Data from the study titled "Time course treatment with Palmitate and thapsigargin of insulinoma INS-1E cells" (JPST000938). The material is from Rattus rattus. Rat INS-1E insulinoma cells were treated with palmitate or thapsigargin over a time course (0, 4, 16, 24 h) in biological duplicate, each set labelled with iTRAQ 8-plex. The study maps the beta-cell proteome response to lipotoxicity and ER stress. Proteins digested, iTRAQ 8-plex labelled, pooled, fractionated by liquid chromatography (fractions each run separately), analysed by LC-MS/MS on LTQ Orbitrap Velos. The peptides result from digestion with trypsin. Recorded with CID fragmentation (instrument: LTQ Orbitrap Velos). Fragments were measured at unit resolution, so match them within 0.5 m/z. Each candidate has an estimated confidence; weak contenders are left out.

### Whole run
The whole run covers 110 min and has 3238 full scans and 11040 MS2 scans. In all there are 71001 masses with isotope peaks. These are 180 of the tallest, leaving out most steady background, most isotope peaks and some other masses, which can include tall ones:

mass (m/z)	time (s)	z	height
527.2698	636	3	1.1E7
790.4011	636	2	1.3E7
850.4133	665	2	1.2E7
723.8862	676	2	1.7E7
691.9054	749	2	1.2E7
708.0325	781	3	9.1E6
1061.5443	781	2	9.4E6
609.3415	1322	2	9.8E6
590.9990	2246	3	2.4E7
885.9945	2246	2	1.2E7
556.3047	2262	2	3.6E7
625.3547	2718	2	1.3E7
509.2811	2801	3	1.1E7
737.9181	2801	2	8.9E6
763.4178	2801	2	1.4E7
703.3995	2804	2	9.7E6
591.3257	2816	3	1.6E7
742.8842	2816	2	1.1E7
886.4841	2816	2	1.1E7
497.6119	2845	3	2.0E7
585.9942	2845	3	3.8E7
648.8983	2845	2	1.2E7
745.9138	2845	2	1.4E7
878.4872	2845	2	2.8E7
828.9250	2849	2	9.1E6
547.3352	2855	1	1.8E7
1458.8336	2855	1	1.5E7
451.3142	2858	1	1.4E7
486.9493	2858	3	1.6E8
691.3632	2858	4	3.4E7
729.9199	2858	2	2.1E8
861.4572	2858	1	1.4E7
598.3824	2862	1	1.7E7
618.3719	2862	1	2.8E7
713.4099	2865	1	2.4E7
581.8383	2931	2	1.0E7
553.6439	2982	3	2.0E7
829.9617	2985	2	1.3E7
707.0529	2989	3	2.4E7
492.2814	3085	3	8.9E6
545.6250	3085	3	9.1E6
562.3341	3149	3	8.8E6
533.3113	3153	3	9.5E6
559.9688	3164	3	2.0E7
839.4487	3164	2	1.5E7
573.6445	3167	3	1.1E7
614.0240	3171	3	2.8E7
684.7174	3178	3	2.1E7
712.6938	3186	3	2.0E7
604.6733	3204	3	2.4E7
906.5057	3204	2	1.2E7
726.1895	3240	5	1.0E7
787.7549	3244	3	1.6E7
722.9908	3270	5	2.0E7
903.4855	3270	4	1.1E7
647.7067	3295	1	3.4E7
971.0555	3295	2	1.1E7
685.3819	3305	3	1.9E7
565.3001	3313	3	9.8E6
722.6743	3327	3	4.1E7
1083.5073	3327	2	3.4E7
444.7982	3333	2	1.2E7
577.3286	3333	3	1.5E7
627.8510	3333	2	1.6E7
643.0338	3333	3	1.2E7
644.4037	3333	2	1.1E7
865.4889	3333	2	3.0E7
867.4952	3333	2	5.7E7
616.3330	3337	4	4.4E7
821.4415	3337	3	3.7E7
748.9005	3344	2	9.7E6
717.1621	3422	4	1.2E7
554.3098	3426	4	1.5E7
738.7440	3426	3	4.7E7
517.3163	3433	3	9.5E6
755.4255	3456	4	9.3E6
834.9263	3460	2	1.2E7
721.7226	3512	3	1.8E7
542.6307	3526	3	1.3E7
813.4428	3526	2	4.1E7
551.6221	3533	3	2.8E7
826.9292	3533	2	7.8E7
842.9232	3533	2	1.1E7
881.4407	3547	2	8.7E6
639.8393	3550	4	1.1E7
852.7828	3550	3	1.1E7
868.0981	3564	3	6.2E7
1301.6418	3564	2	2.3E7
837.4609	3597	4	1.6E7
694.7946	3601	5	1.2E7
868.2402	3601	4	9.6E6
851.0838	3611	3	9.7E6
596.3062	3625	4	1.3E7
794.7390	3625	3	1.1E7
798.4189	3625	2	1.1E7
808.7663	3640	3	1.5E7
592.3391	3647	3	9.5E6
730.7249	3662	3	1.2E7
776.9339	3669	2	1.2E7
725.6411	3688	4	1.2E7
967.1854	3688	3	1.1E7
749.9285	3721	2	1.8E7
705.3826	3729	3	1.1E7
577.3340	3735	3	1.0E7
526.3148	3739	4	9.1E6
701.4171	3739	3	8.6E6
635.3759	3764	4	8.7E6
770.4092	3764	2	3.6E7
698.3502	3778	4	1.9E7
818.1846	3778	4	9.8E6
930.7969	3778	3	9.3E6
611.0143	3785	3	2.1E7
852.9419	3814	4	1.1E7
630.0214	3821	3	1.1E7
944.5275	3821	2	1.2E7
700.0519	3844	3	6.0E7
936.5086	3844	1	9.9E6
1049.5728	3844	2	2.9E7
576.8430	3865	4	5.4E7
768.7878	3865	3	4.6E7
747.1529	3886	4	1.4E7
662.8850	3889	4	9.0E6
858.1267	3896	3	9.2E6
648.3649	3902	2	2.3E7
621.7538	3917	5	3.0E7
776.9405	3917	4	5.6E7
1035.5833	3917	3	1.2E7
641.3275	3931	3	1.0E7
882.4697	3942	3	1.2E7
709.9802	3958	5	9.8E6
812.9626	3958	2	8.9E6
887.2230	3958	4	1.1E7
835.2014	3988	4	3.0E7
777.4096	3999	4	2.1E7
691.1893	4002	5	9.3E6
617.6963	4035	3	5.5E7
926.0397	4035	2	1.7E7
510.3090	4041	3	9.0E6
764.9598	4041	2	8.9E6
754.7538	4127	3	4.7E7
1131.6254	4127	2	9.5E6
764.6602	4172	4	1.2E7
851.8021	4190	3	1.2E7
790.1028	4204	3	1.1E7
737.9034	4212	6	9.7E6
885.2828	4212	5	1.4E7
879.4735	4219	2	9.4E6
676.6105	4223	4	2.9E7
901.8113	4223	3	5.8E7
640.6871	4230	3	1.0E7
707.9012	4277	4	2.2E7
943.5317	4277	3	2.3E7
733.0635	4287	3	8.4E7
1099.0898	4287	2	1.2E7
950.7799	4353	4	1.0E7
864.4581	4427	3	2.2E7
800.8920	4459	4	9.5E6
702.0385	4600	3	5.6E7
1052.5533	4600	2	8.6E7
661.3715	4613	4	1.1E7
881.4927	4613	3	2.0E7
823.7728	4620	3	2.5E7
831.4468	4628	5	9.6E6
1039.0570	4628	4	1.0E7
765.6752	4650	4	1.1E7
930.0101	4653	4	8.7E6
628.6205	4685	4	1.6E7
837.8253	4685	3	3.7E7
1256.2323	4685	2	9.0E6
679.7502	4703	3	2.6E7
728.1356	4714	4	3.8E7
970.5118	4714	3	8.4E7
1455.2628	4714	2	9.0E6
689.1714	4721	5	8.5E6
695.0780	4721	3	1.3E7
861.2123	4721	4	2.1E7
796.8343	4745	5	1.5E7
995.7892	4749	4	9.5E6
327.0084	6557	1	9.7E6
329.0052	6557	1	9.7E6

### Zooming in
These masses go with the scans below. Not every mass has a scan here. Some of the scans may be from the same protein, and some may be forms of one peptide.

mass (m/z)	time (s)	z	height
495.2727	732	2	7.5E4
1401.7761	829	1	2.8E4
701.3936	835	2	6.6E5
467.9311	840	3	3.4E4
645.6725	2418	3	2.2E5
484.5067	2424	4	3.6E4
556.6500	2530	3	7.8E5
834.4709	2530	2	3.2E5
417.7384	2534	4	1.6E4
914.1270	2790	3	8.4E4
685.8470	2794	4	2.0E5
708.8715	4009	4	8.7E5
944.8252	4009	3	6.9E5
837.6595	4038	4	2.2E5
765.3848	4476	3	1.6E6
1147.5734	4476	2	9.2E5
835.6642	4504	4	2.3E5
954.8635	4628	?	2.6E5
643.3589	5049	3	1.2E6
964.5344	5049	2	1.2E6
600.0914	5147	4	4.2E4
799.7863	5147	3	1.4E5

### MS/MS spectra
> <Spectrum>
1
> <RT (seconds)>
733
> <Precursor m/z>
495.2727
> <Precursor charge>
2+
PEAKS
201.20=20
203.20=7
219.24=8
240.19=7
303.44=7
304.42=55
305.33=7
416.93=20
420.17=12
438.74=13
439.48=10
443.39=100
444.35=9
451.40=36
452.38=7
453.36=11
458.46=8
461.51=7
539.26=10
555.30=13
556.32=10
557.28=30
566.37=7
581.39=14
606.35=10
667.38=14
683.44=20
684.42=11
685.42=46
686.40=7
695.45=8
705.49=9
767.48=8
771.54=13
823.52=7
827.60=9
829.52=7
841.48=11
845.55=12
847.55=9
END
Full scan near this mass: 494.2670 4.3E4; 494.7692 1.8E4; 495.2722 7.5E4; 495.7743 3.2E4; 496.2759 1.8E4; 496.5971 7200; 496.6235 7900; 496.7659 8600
Peak annotations: nothing assigned
Ranked matches: no peptide assigned

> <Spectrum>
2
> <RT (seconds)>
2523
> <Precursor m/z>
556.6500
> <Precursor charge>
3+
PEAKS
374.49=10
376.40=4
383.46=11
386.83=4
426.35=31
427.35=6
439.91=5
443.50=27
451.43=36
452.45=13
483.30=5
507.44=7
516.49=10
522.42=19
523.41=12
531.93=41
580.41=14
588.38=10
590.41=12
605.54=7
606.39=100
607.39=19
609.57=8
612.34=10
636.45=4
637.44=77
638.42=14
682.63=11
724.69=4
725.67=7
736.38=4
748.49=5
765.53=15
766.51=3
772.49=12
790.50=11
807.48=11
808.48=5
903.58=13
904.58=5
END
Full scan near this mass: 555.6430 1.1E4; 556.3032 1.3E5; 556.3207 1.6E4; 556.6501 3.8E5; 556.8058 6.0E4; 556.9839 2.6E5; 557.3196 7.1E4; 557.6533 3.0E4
Peak annotations: y1 +K(itraq8) (451.43); y2 +E (580.41); y3 +G (637.44); y4 +Q (765.53); y4^2 (383.46); y5^2 +L (439.91); y6^2 +S (483.30); y7^2 +P (531.93); b3 +(itraq8)-DSV (606.39); b5 +PS (790.50); b6 +L (903.58); b7^2 +Q (516.49); b9^2 +GE (609.57); y4-NH3 (748.49); b3-H2O (588.38); b5-H2O (772.49); b5-H2O^2 (386.83); b6-H2O^2 (443.50); b3 M+1 (607.39); y3 M+1 (638.42); y4 M+1 (766.51); b6 M+1 (904.58)
Ranked matches:
1) (itraq8)-DSVPSLQGEK(itraq8) (almost certain, 99%)

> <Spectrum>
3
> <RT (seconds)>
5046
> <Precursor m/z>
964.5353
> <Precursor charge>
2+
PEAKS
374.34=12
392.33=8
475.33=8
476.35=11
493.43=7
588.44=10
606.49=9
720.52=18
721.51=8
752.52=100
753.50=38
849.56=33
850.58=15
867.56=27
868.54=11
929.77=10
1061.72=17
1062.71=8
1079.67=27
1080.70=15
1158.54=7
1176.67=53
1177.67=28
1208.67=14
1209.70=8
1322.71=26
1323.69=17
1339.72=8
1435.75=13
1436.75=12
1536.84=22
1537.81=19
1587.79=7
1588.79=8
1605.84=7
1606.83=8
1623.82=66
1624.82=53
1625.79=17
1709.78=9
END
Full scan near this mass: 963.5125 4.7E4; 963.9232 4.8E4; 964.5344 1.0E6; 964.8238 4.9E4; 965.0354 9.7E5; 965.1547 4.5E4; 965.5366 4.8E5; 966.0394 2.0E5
Peak annotations: y4 (476.35); y6 +YI (752.52); y7 +D (867.56); y9 +LV (1079.67); y10 +E (1208.67); y11 +N (1322.71); y12 +L (1435.75); y13 +T (1536.84); b1 +(itraq8)-S (392.33); b2 +T (493.43); b3 +L (606.49); b4 +N (720.52); b5 +E (849.56); b7 +LV (1061.72); b8 +D (1176.67); b9 +Y (1339.72); b2-H2O (475.33); b3-H2O (588.44); b8-H2O (1158.54); b4 M+1 (721.51); y6 M+1 (753.50); b5 M+1 (850.58); y7 M+1 (868.54); b7 M+1 (1062.71); y9 M+1 (1080.70); b8 M+1 (1177.67); y10 M+1 (1209.70); y11 M+1 (1323.69); y12 M+1 (1436.75); y13 M+1 (1537.81)
Ranked matches:
1) (itraq8)-STLNELVDYITISR (almost certain, 99%)

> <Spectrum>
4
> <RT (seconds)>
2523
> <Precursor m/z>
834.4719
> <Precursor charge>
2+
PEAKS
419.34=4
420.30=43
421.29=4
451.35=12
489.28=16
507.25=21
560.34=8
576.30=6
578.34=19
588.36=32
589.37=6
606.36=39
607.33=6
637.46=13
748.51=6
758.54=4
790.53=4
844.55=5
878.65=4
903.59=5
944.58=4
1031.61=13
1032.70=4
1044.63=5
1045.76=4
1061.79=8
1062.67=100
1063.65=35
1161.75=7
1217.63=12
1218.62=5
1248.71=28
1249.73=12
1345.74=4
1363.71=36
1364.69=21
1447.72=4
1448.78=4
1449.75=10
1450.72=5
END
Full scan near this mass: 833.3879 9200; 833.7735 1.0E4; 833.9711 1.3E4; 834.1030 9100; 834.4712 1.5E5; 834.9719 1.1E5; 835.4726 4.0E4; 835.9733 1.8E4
The same neutral mass as scan 2, at another charge and at about the same time. Shared peaks include scan 2's b3, b5, b6, y1 and y3.
Peak annotations: y1 +K(itraq8) (451.35); y3 +GE (637.46); y5 +LQ (878.65); y7 +PS (1062.67); y8 +V (1161.75); y9 +S (1248.71); b1 +(itraq8)-D (420.30); b2 +S (507.25); b3 +V (606.36); b5 +PS (790.53); b6 +L (903.59); b7 +Q (1031.61); b9 +GE (1217.63); y4-NH3 (748.51); y7-H2O (1044.63); b2-H2O (489.28); b3-H2O (588.36); a3 (578.34); b1 M+1 (421.29); b3 M+1 (607.33); b7 M+1 (1032.70); y7 M+1 (1063.65); b9 M+1 (1218.62); y9 M+1 (1249.73)
Ranked matches:
1) (itraq8)-DSVPSLQGEK(itraq8) (almost certain, 99%)

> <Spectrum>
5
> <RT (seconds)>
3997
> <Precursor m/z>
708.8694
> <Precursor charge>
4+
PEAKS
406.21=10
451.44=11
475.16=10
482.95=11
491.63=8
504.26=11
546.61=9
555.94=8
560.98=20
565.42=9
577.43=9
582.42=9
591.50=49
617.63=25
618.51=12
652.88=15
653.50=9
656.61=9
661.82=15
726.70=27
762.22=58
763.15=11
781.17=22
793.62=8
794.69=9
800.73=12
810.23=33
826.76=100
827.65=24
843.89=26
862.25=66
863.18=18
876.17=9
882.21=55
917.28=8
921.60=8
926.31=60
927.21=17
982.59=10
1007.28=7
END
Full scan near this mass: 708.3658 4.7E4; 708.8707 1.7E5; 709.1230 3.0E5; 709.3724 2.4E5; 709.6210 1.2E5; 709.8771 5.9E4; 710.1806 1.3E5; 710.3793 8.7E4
Peak annotations: y1 +K(itraq8) (451.44); y6^2 (504.26); y7^2 +L (560.98); y9^2 +AL (652.88); y10^2 +M(ox) (726.70); y11^2 +A (762.22); y12^2 +E (826.76); y13^2 +A (862.25); y14^2 +Q (926.31); y17^3 +SGK(itraq8) (810.23); y19^3 +DT (882.21); b3 +(ac)-M(ox)DT (406.21); b6 +SGK(itraq8) (982.59); b7^2 +Q (555.94); b8^2 +A (591.50); b12^2 (800.73); b4-H2O (475.16); y8^2 or y14^3 (617.63)
Ranked matches:
1) (ac)-M(ox)DTSGK(itraq8)QAEAM(ox)ALLAEAERK(itraq8) (almost certain, 99%)

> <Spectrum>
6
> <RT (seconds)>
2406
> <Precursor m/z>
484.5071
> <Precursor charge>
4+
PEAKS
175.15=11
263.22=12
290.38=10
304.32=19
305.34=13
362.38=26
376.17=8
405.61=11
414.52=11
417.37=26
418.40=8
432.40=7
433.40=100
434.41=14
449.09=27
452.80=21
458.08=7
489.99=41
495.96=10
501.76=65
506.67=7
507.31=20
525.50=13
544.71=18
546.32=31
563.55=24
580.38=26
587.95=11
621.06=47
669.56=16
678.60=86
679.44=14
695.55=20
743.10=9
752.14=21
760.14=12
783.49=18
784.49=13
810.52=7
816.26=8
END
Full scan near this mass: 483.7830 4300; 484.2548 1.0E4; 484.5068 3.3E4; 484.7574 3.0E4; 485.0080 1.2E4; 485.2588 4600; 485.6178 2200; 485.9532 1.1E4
Peak annotations: y1 +R (175.15); y2 +E (304.32); y3 +L (417.37); y4 +E (546.32); y5^2 +K(itraq8) (489.99); y6^2 +M(ox) (563.55); y6^3 (376.17); y7^2 +D (621.06); y7^3 (414.52); y8^2 +D (678.60); y8^3 (452.80); y9^2 +F (752.14); y9^3 (501.76); y10^3 +A (525.50); b1 +(itraq8)-G (362.38); b2 +A (433.40); b3 +F (580.38); b5 +DD (810.52); b8^2 +M(ox)K(itraq8)E (760.14); y8-H2O^2 (669.56); y9-H2O^2 (743.10); b4 or b7^2 (695.55); y3 M+1 (418.40); b2 M+1 (434.41)
Ranked matches:
1) (itraq8)-GAFDDM(ox)K(itraq8)ELER (almost certain, 99%)

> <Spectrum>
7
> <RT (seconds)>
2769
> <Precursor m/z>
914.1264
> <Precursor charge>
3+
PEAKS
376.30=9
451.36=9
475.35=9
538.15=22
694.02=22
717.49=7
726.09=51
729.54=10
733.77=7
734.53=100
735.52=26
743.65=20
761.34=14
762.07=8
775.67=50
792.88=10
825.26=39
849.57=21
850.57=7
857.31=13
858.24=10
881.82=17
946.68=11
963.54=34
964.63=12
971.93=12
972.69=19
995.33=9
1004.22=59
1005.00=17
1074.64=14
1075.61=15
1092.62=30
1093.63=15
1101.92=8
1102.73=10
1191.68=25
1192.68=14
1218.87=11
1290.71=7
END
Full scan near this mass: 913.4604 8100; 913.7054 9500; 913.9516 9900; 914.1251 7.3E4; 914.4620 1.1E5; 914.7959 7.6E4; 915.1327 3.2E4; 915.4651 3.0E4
Peak annotations: y1 +K(itraq8) (451.36); y4 +PVS (734.53); y5 +D (849.57); y6 +N (963.54); y7 +E (1092.62); y8 +V (1191.68); y9 +V (1290.71); b1 +(itraq8)-A (376.30); b2 +V (475.35); b10^2 (726.09); b11^2 +V (775.67); b12^2 +V (825.26); b14^2 +EN (946.68); b15^2 +D (1004.22); b17^2 +PV (1101.92); y7-NH3 (1075.61); b7 or y7-H2O (1074.64); y4 M+1 (735.52); y5 M+1 (850.57); y6 M+1 (964.63); y7 M+1 (1093.63); y8 M+1 (1192.68)
Ranked matches:
1) (itraq8)-AVSM(ox)HEVNM(ox)DVVENDPVSK(itraq8) (almost certain, 99%)

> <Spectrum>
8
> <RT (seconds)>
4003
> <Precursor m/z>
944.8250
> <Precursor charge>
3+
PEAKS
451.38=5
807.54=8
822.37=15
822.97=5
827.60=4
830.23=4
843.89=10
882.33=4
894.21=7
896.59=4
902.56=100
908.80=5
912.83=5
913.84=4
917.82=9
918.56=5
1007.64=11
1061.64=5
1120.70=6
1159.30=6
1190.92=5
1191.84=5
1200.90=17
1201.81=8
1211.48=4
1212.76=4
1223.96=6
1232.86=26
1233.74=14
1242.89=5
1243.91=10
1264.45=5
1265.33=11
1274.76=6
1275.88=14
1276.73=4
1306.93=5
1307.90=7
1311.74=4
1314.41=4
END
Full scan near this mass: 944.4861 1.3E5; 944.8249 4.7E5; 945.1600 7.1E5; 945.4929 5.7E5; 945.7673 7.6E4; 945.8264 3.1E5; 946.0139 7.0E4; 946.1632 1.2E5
Peak annotations: y1 +K(itraq8) (451.38); y4 +AER (807.54); y6 +AE (1007.64); y7 +L (1120.70); y8 +L (1233.74); y18^3 (843.89); y5-H2O (918.56)
Ranked matches:
1) (ac)-M(ox)DTSGK(itraq8)QAEAM(ox)ALLAEAERK(itraq8) (highly likely, 90%)

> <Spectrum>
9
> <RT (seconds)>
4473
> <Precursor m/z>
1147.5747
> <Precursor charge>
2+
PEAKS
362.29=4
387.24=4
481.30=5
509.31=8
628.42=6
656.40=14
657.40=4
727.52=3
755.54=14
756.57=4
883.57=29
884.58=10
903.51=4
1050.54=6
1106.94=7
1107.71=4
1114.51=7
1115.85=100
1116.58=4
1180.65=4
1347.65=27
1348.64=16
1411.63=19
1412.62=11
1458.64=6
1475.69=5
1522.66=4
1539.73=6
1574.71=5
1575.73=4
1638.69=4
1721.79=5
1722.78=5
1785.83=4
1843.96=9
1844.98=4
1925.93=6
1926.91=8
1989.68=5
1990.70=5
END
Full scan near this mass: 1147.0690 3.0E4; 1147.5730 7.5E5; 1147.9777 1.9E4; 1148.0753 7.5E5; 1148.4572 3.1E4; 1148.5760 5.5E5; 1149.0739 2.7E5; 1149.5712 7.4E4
Peak annotations: y9 (1114.51); y12 +PTV (1411.63); y13 +Q (1539.73); y14 +V (1638.69); y15 +F (1785.83); b1 +(itraq8)-G (362.29); b2 +F (509.31); b3 +F (656.40); b4 +V (755.54); b5 +Q (883.57); b8 +PTV (1180.65); b14 (1843.96); y13-NH3 (1522.66); a2 (481.30); a3 (628.42); a4 (727.52); b3 M+1 (657.40); b4 M+1 (756.57); b5 M+1 (884.58); y12 M+1 (1412.62); b14 M+1 (1844.98)
Ranked matches:
1) (itraq8)-GFFVQPTVFSNVTDEM(ox)R (almost certain, 99%)

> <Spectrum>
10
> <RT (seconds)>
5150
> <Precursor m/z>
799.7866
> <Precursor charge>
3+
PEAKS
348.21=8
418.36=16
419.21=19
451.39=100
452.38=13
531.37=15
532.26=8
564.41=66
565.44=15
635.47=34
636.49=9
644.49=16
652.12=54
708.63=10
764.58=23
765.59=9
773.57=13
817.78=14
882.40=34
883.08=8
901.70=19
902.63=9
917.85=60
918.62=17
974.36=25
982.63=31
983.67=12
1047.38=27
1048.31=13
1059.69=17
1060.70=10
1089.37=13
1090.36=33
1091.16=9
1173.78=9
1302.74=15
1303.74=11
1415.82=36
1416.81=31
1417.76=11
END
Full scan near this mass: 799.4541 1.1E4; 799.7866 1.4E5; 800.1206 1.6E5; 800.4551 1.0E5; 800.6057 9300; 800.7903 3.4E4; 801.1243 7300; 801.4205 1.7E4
Peak annotations: y1 +K(itraq8) (451.39); y2 +I (564.41); y3 +A (635.47); y4 +E (764.58); y5 +W(diox) (982.63); b1 +(itraq8)-L (418.36); b2 +L (531.37); b3 +L (644.49); b4 +E (773.57); b5 +Q (901.70); b7 +SA (1059.69); b8 +N (1173.78); b9 +E (1302.74); b9^2 (652.12); b10 +I (1415.82); b10^2 (708.63); b11^2 +W(diox) (817.78); b12^2 +E (882.40); b13^2 +A (917.85); b14^2 +I (974.36); y1 M+1 (452.38); y2 M+1 (565.44); y3 M+1 (636.49); y4 M+1 (765.59); b5 M+1 (902.63); y5 M+1 (983.67); b7 M+1 (1060.70); b9 M+1 (1303.74); b10 M+1 (1416.81)
Ranked matches:
1) (itraq8)-LLLEQSANEIW(diox)EAIK(itraq8) (highly likely, 90%)

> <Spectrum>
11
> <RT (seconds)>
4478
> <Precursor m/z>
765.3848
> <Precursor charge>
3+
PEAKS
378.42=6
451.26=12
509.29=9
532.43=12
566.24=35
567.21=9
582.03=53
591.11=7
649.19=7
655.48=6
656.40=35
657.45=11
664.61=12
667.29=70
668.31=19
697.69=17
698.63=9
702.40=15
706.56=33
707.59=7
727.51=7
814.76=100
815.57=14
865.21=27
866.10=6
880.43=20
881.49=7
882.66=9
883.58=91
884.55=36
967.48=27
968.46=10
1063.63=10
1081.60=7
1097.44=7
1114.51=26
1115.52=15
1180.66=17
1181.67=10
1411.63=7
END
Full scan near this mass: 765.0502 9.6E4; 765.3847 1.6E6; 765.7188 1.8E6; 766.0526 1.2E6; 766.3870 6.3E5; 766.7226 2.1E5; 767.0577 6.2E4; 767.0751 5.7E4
Same neutral mass as scan 9, in a different charge state and at about the same time. Shared peaks include that scan's b2, b3, b5, b8, y9 and y12.
Peak annotations: y3 +EM(ox)R (451.26); y4 +D (566.24); y5 +T (667.29); y7 +NV (880.43); y8 +S (967.48); y9 +F (1114.51); y12 +PTV (1411.63); y12^2 (706.56); b2 +(itraq8)-GF (509.29); b3 +F (656.40); b4^2 +V (378.42); b5 +Q (883.58); b7 +PT (1081.60); b8 +V (1180.66); b8^2 (591.11); b9^2 +F (664.61); b12^2 +SNV (814.76); b13^2 +T (865.21); y9-NH3 (1097.44); b7-H2O (1063.63); b8-H2O^2 (582.03); b9-H2O^2 (655.48); a4 (727.51); y4 M+1 (567.21); b3 M+1 (657.45); y5 M+1 (668.31); y7 M+1 (881.49); b5 M+1 (884.55); y8 M+1 (968.46); y9 M+1 (1115.52); b8 M+1 (1181.67)
Ranked matches:
1) (itraq8)-GFFVQPTVFSNVTDEM(ox)R (almost certain, 99%)

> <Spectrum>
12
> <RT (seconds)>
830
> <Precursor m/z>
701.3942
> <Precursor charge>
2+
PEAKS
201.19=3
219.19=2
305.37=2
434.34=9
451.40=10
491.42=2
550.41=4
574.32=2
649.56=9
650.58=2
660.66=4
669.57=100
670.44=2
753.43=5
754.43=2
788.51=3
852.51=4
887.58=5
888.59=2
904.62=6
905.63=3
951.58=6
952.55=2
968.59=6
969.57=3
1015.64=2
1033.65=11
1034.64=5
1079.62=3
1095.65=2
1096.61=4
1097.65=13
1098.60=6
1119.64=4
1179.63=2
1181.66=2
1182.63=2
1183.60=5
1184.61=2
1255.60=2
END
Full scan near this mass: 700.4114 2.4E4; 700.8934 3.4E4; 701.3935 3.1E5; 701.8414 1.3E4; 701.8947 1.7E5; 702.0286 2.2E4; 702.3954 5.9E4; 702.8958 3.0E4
Peak annotations: y1 +K(itraq8) (451.40); y2 +V (550.41); y3 +V (649.56); y6 +GM(ox)D (968.59); b1 +(itraq8)-E (434.34); b2 +G (491.42); b4 +M(ox)D (753.43); b5 +V (852.51); y3 M+1 (650.58); b4 M+1 (754.43); y6 M+1 (969.57)
Ranked matches:
1) (itraq8)-EGM(ox)DVVK(itraq8) (almost certain, 99%)

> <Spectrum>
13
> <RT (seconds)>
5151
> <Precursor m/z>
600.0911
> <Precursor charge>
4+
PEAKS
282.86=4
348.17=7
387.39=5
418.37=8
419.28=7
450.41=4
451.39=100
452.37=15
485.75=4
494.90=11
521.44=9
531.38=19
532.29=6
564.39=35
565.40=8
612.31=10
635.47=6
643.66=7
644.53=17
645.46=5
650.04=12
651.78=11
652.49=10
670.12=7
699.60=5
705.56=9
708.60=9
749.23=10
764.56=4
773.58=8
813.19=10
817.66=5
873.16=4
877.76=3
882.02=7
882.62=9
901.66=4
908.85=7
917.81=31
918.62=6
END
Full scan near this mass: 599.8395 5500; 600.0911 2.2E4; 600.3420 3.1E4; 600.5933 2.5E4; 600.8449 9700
Same neutral mass as scan 10, in a different charge state and at about the same time. Recurring here: scan 10's b10^2, b11^2, b12^2, b13^2, y1, y2, y3 and y4.
Peak annotations: y1 +K(itraq8) (451.39); y2 +I (564.39); y2^2 (282.86); y3 +A (635.47); y4 +E (764.56); y8^2 (670.12); y9^2 +A (705.56); y10^2 +S (749.23); y11^2 +Q (813.19); y12^2 +E (877.76); b1 +(itraq8)-L (418.37); b2 +L (531.38); b3 +L (644.53); b4 +E (773.58); b5 +Q (901.66); b6^2 +S (494.90); b9^2 +ANE (651.78); b10^2 +I (708.60); b11^2 +W(diox) (817.66); b12^2 +E (882.02); b13^2 +A (917.81); b7-H2O^2 (521.44); b10-H2O^2 (699.60); b12-H2O^2 (873.16); y1 M+1 (452.37); b2 M+1 (532.29); y2 M+1 (565.40); b3 M+1 (645.46)
Ranked matches:
1) (itraq8)-LLLEQSANEIW(diox)EAIK(itraq8) (highly likely, 85%)

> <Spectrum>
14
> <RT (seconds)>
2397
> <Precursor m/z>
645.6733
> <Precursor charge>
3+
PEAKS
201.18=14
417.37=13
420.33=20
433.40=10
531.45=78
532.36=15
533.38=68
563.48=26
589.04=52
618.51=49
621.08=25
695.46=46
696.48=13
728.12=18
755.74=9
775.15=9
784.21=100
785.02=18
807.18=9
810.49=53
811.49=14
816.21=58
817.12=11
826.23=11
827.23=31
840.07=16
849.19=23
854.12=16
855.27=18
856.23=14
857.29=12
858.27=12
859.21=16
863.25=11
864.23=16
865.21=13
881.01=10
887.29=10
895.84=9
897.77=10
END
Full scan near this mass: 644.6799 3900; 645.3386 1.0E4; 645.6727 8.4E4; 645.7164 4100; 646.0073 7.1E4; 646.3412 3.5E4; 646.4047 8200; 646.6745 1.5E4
Same neutral mass as scan 6, at another charge and at about the same time. The peaks in common include that scan's b2, b5, y3, y6^2 and y7^2.
Peak annotations: y3 +LER (417.37); y6^2 +M(ox)K(itraq8)E (563.48); y7^2 +D (621.08); b2 +(itraq8)-GA (433.40); b5 +FDD (810.49); b9^2 (816.21); b10^2 +E (881.01); b4 or b7^2 (695.46); b5 M+1 (811.49)
Ranked matches:
1) (itraq8)-GAFDDM(ox)K(itraq8)ELER (almost certain, 99%)

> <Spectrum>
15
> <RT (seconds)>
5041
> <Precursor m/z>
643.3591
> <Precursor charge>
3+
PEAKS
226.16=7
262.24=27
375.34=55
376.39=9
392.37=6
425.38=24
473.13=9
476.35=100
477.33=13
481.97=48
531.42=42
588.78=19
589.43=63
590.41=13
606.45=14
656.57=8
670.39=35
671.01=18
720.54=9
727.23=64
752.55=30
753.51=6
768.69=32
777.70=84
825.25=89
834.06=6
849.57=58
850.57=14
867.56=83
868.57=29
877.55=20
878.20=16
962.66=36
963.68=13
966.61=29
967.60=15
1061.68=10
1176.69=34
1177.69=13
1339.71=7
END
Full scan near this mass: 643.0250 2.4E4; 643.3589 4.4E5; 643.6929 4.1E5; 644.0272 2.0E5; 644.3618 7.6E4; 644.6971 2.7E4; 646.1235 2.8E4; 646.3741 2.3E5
The same neutral mass as scan 3, in a different charge state and at about the same time. The peaks in common include that scan's b4, b5, b7, b8, b9, y4, y6 and y7.
Peak annotations: y2 +SR (262.24); y3 +I (375.34); y4 +T (476.35); y5 +I (589.43); y6 +Y (752.55); y7 +D (867.56); y8 +V (966.61); b1 +(itraq8)-S (392.37); b3 +TL (606.45); b4 +N (720.54); b5 +E (849.57); b6 +L (962.66); b6^2 (481.97); b7 +V (1061.68); b7^2 (531.42); b8 +D (1176.69); b8^2 (588.78); b9 +Y (1339.71); b9^2 (670.39); b10^2 +I (727.23); b11^2 +T (777.70); b12^2 +I (834.06); b13^2 +S (877.55); b12-H2O^2 (825.25); y7-H2O^2 or b5^2 (425.38); b11-H2O^2 or y13^2 (768.69); y3 M+1 (376.39); y4 M+1 (477.33); y5 M+1 (590.41); y6 M+1 (753.51); b5 M+1 (850.57); y7 M+1 (868.57); b6 M+1 (963.68); y8 M+1 (967.60); b8 M+1 (1177.69)
Ranked matches:
1) (itraq8)-STLNELVDYITISR (almost certain, 99%)

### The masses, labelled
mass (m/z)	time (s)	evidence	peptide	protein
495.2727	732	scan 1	unknown	-
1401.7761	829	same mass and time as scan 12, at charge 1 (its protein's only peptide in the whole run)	(itraq8)-EGM(ox)DVVK(itraq8)	Ppif (rests on one peptide)
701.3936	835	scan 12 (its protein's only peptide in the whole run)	(itraq8)-EGM(ox)DVVK(itraq8)	Ppif (rests on one peptide)
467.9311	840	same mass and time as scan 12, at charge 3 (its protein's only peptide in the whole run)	(itraq8)-EGM(ox)DVVK(itraq8)	Ppif (rests on one peptide)
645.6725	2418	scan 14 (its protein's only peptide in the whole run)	(itraq8)-GAFDDM(ox)K(itraq8)ELER	Slit1 (rests on one peptide)
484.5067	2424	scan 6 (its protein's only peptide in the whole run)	(itraq8)-GAFDDM(ox)K(itraq8)ELER	Slit1 (rests on one peptide)
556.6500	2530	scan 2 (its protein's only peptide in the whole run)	(itraq8)-DSVPSLQGEK(itraq8)	Max (rests on one peptide)
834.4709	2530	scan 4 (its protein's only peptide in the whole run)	(itraq8)-DSVPSLQGEK(itraq8)	Max (rests on one peptide)
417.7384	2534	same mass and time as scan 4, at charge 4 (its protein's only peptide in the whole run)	(itraq8)-DSVPSLQGEK(itraq8)	Max (rests on one peptide)
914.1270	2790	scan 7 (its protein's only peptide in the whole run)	(itraq8)-AVSM(ox)HEVNM(ox)DVVENDPVSK(itraq8)	Slc8a1 (rests on one peptide)
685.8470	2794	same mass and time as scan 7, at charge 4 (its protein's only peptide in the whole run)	(itraq8)-AVSM(ox)HEVNM(ox)DVVENDPVSK(itraq8)	Slc8a1 (rests on one peptide)
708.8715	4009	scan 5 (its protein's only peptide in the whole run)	(ac)-M(ox)DTSGK(itraq8)QAEAM(ox)ALLAEAERK(itraq8)	Napa (rests on one peptide)
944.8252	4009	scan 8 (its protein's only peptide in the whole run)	(ac)-M(ox)DTSGK(itraq8)QAEAM(ox)ALLAEAERK(itraq8)	Napa (rests on one peptide)
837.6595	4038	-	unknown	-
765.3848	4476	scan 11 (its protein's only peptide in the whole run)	(itraq8)-GFFVQPTVFSNVTDEM(ox)R	Aldh1a1 (or a close relative) (rests on one peptide)
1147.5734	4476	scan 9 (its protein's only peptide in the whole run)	(itraq8)-GFFVQPTVFSNVTDEM(ox)R	Aldh1a1 (or a close relative) (rests on one peptide)
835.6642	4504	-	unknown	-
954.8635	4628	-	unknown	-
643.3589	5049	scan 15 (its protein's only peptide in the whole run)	(itraq8)-STLNELVDYITISR	Ppp2r5e (rests on one peptide)
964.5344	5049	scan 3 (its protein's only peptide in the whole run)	(itraq8)-STLNELVDYITISR	Ppp2r5e (rests on one peptide)
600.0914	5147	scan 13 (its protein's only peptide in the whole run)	(itraq8)-LLLEQSANEIW(diox)EAIK(itraq8)	Atg7 (rests on one peptide)
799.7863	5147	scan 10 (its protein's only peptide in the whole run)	(itraq8)-LLLEQSANEIW(diox)EAIK(itraq8)	Atg7 (rests on one peptide)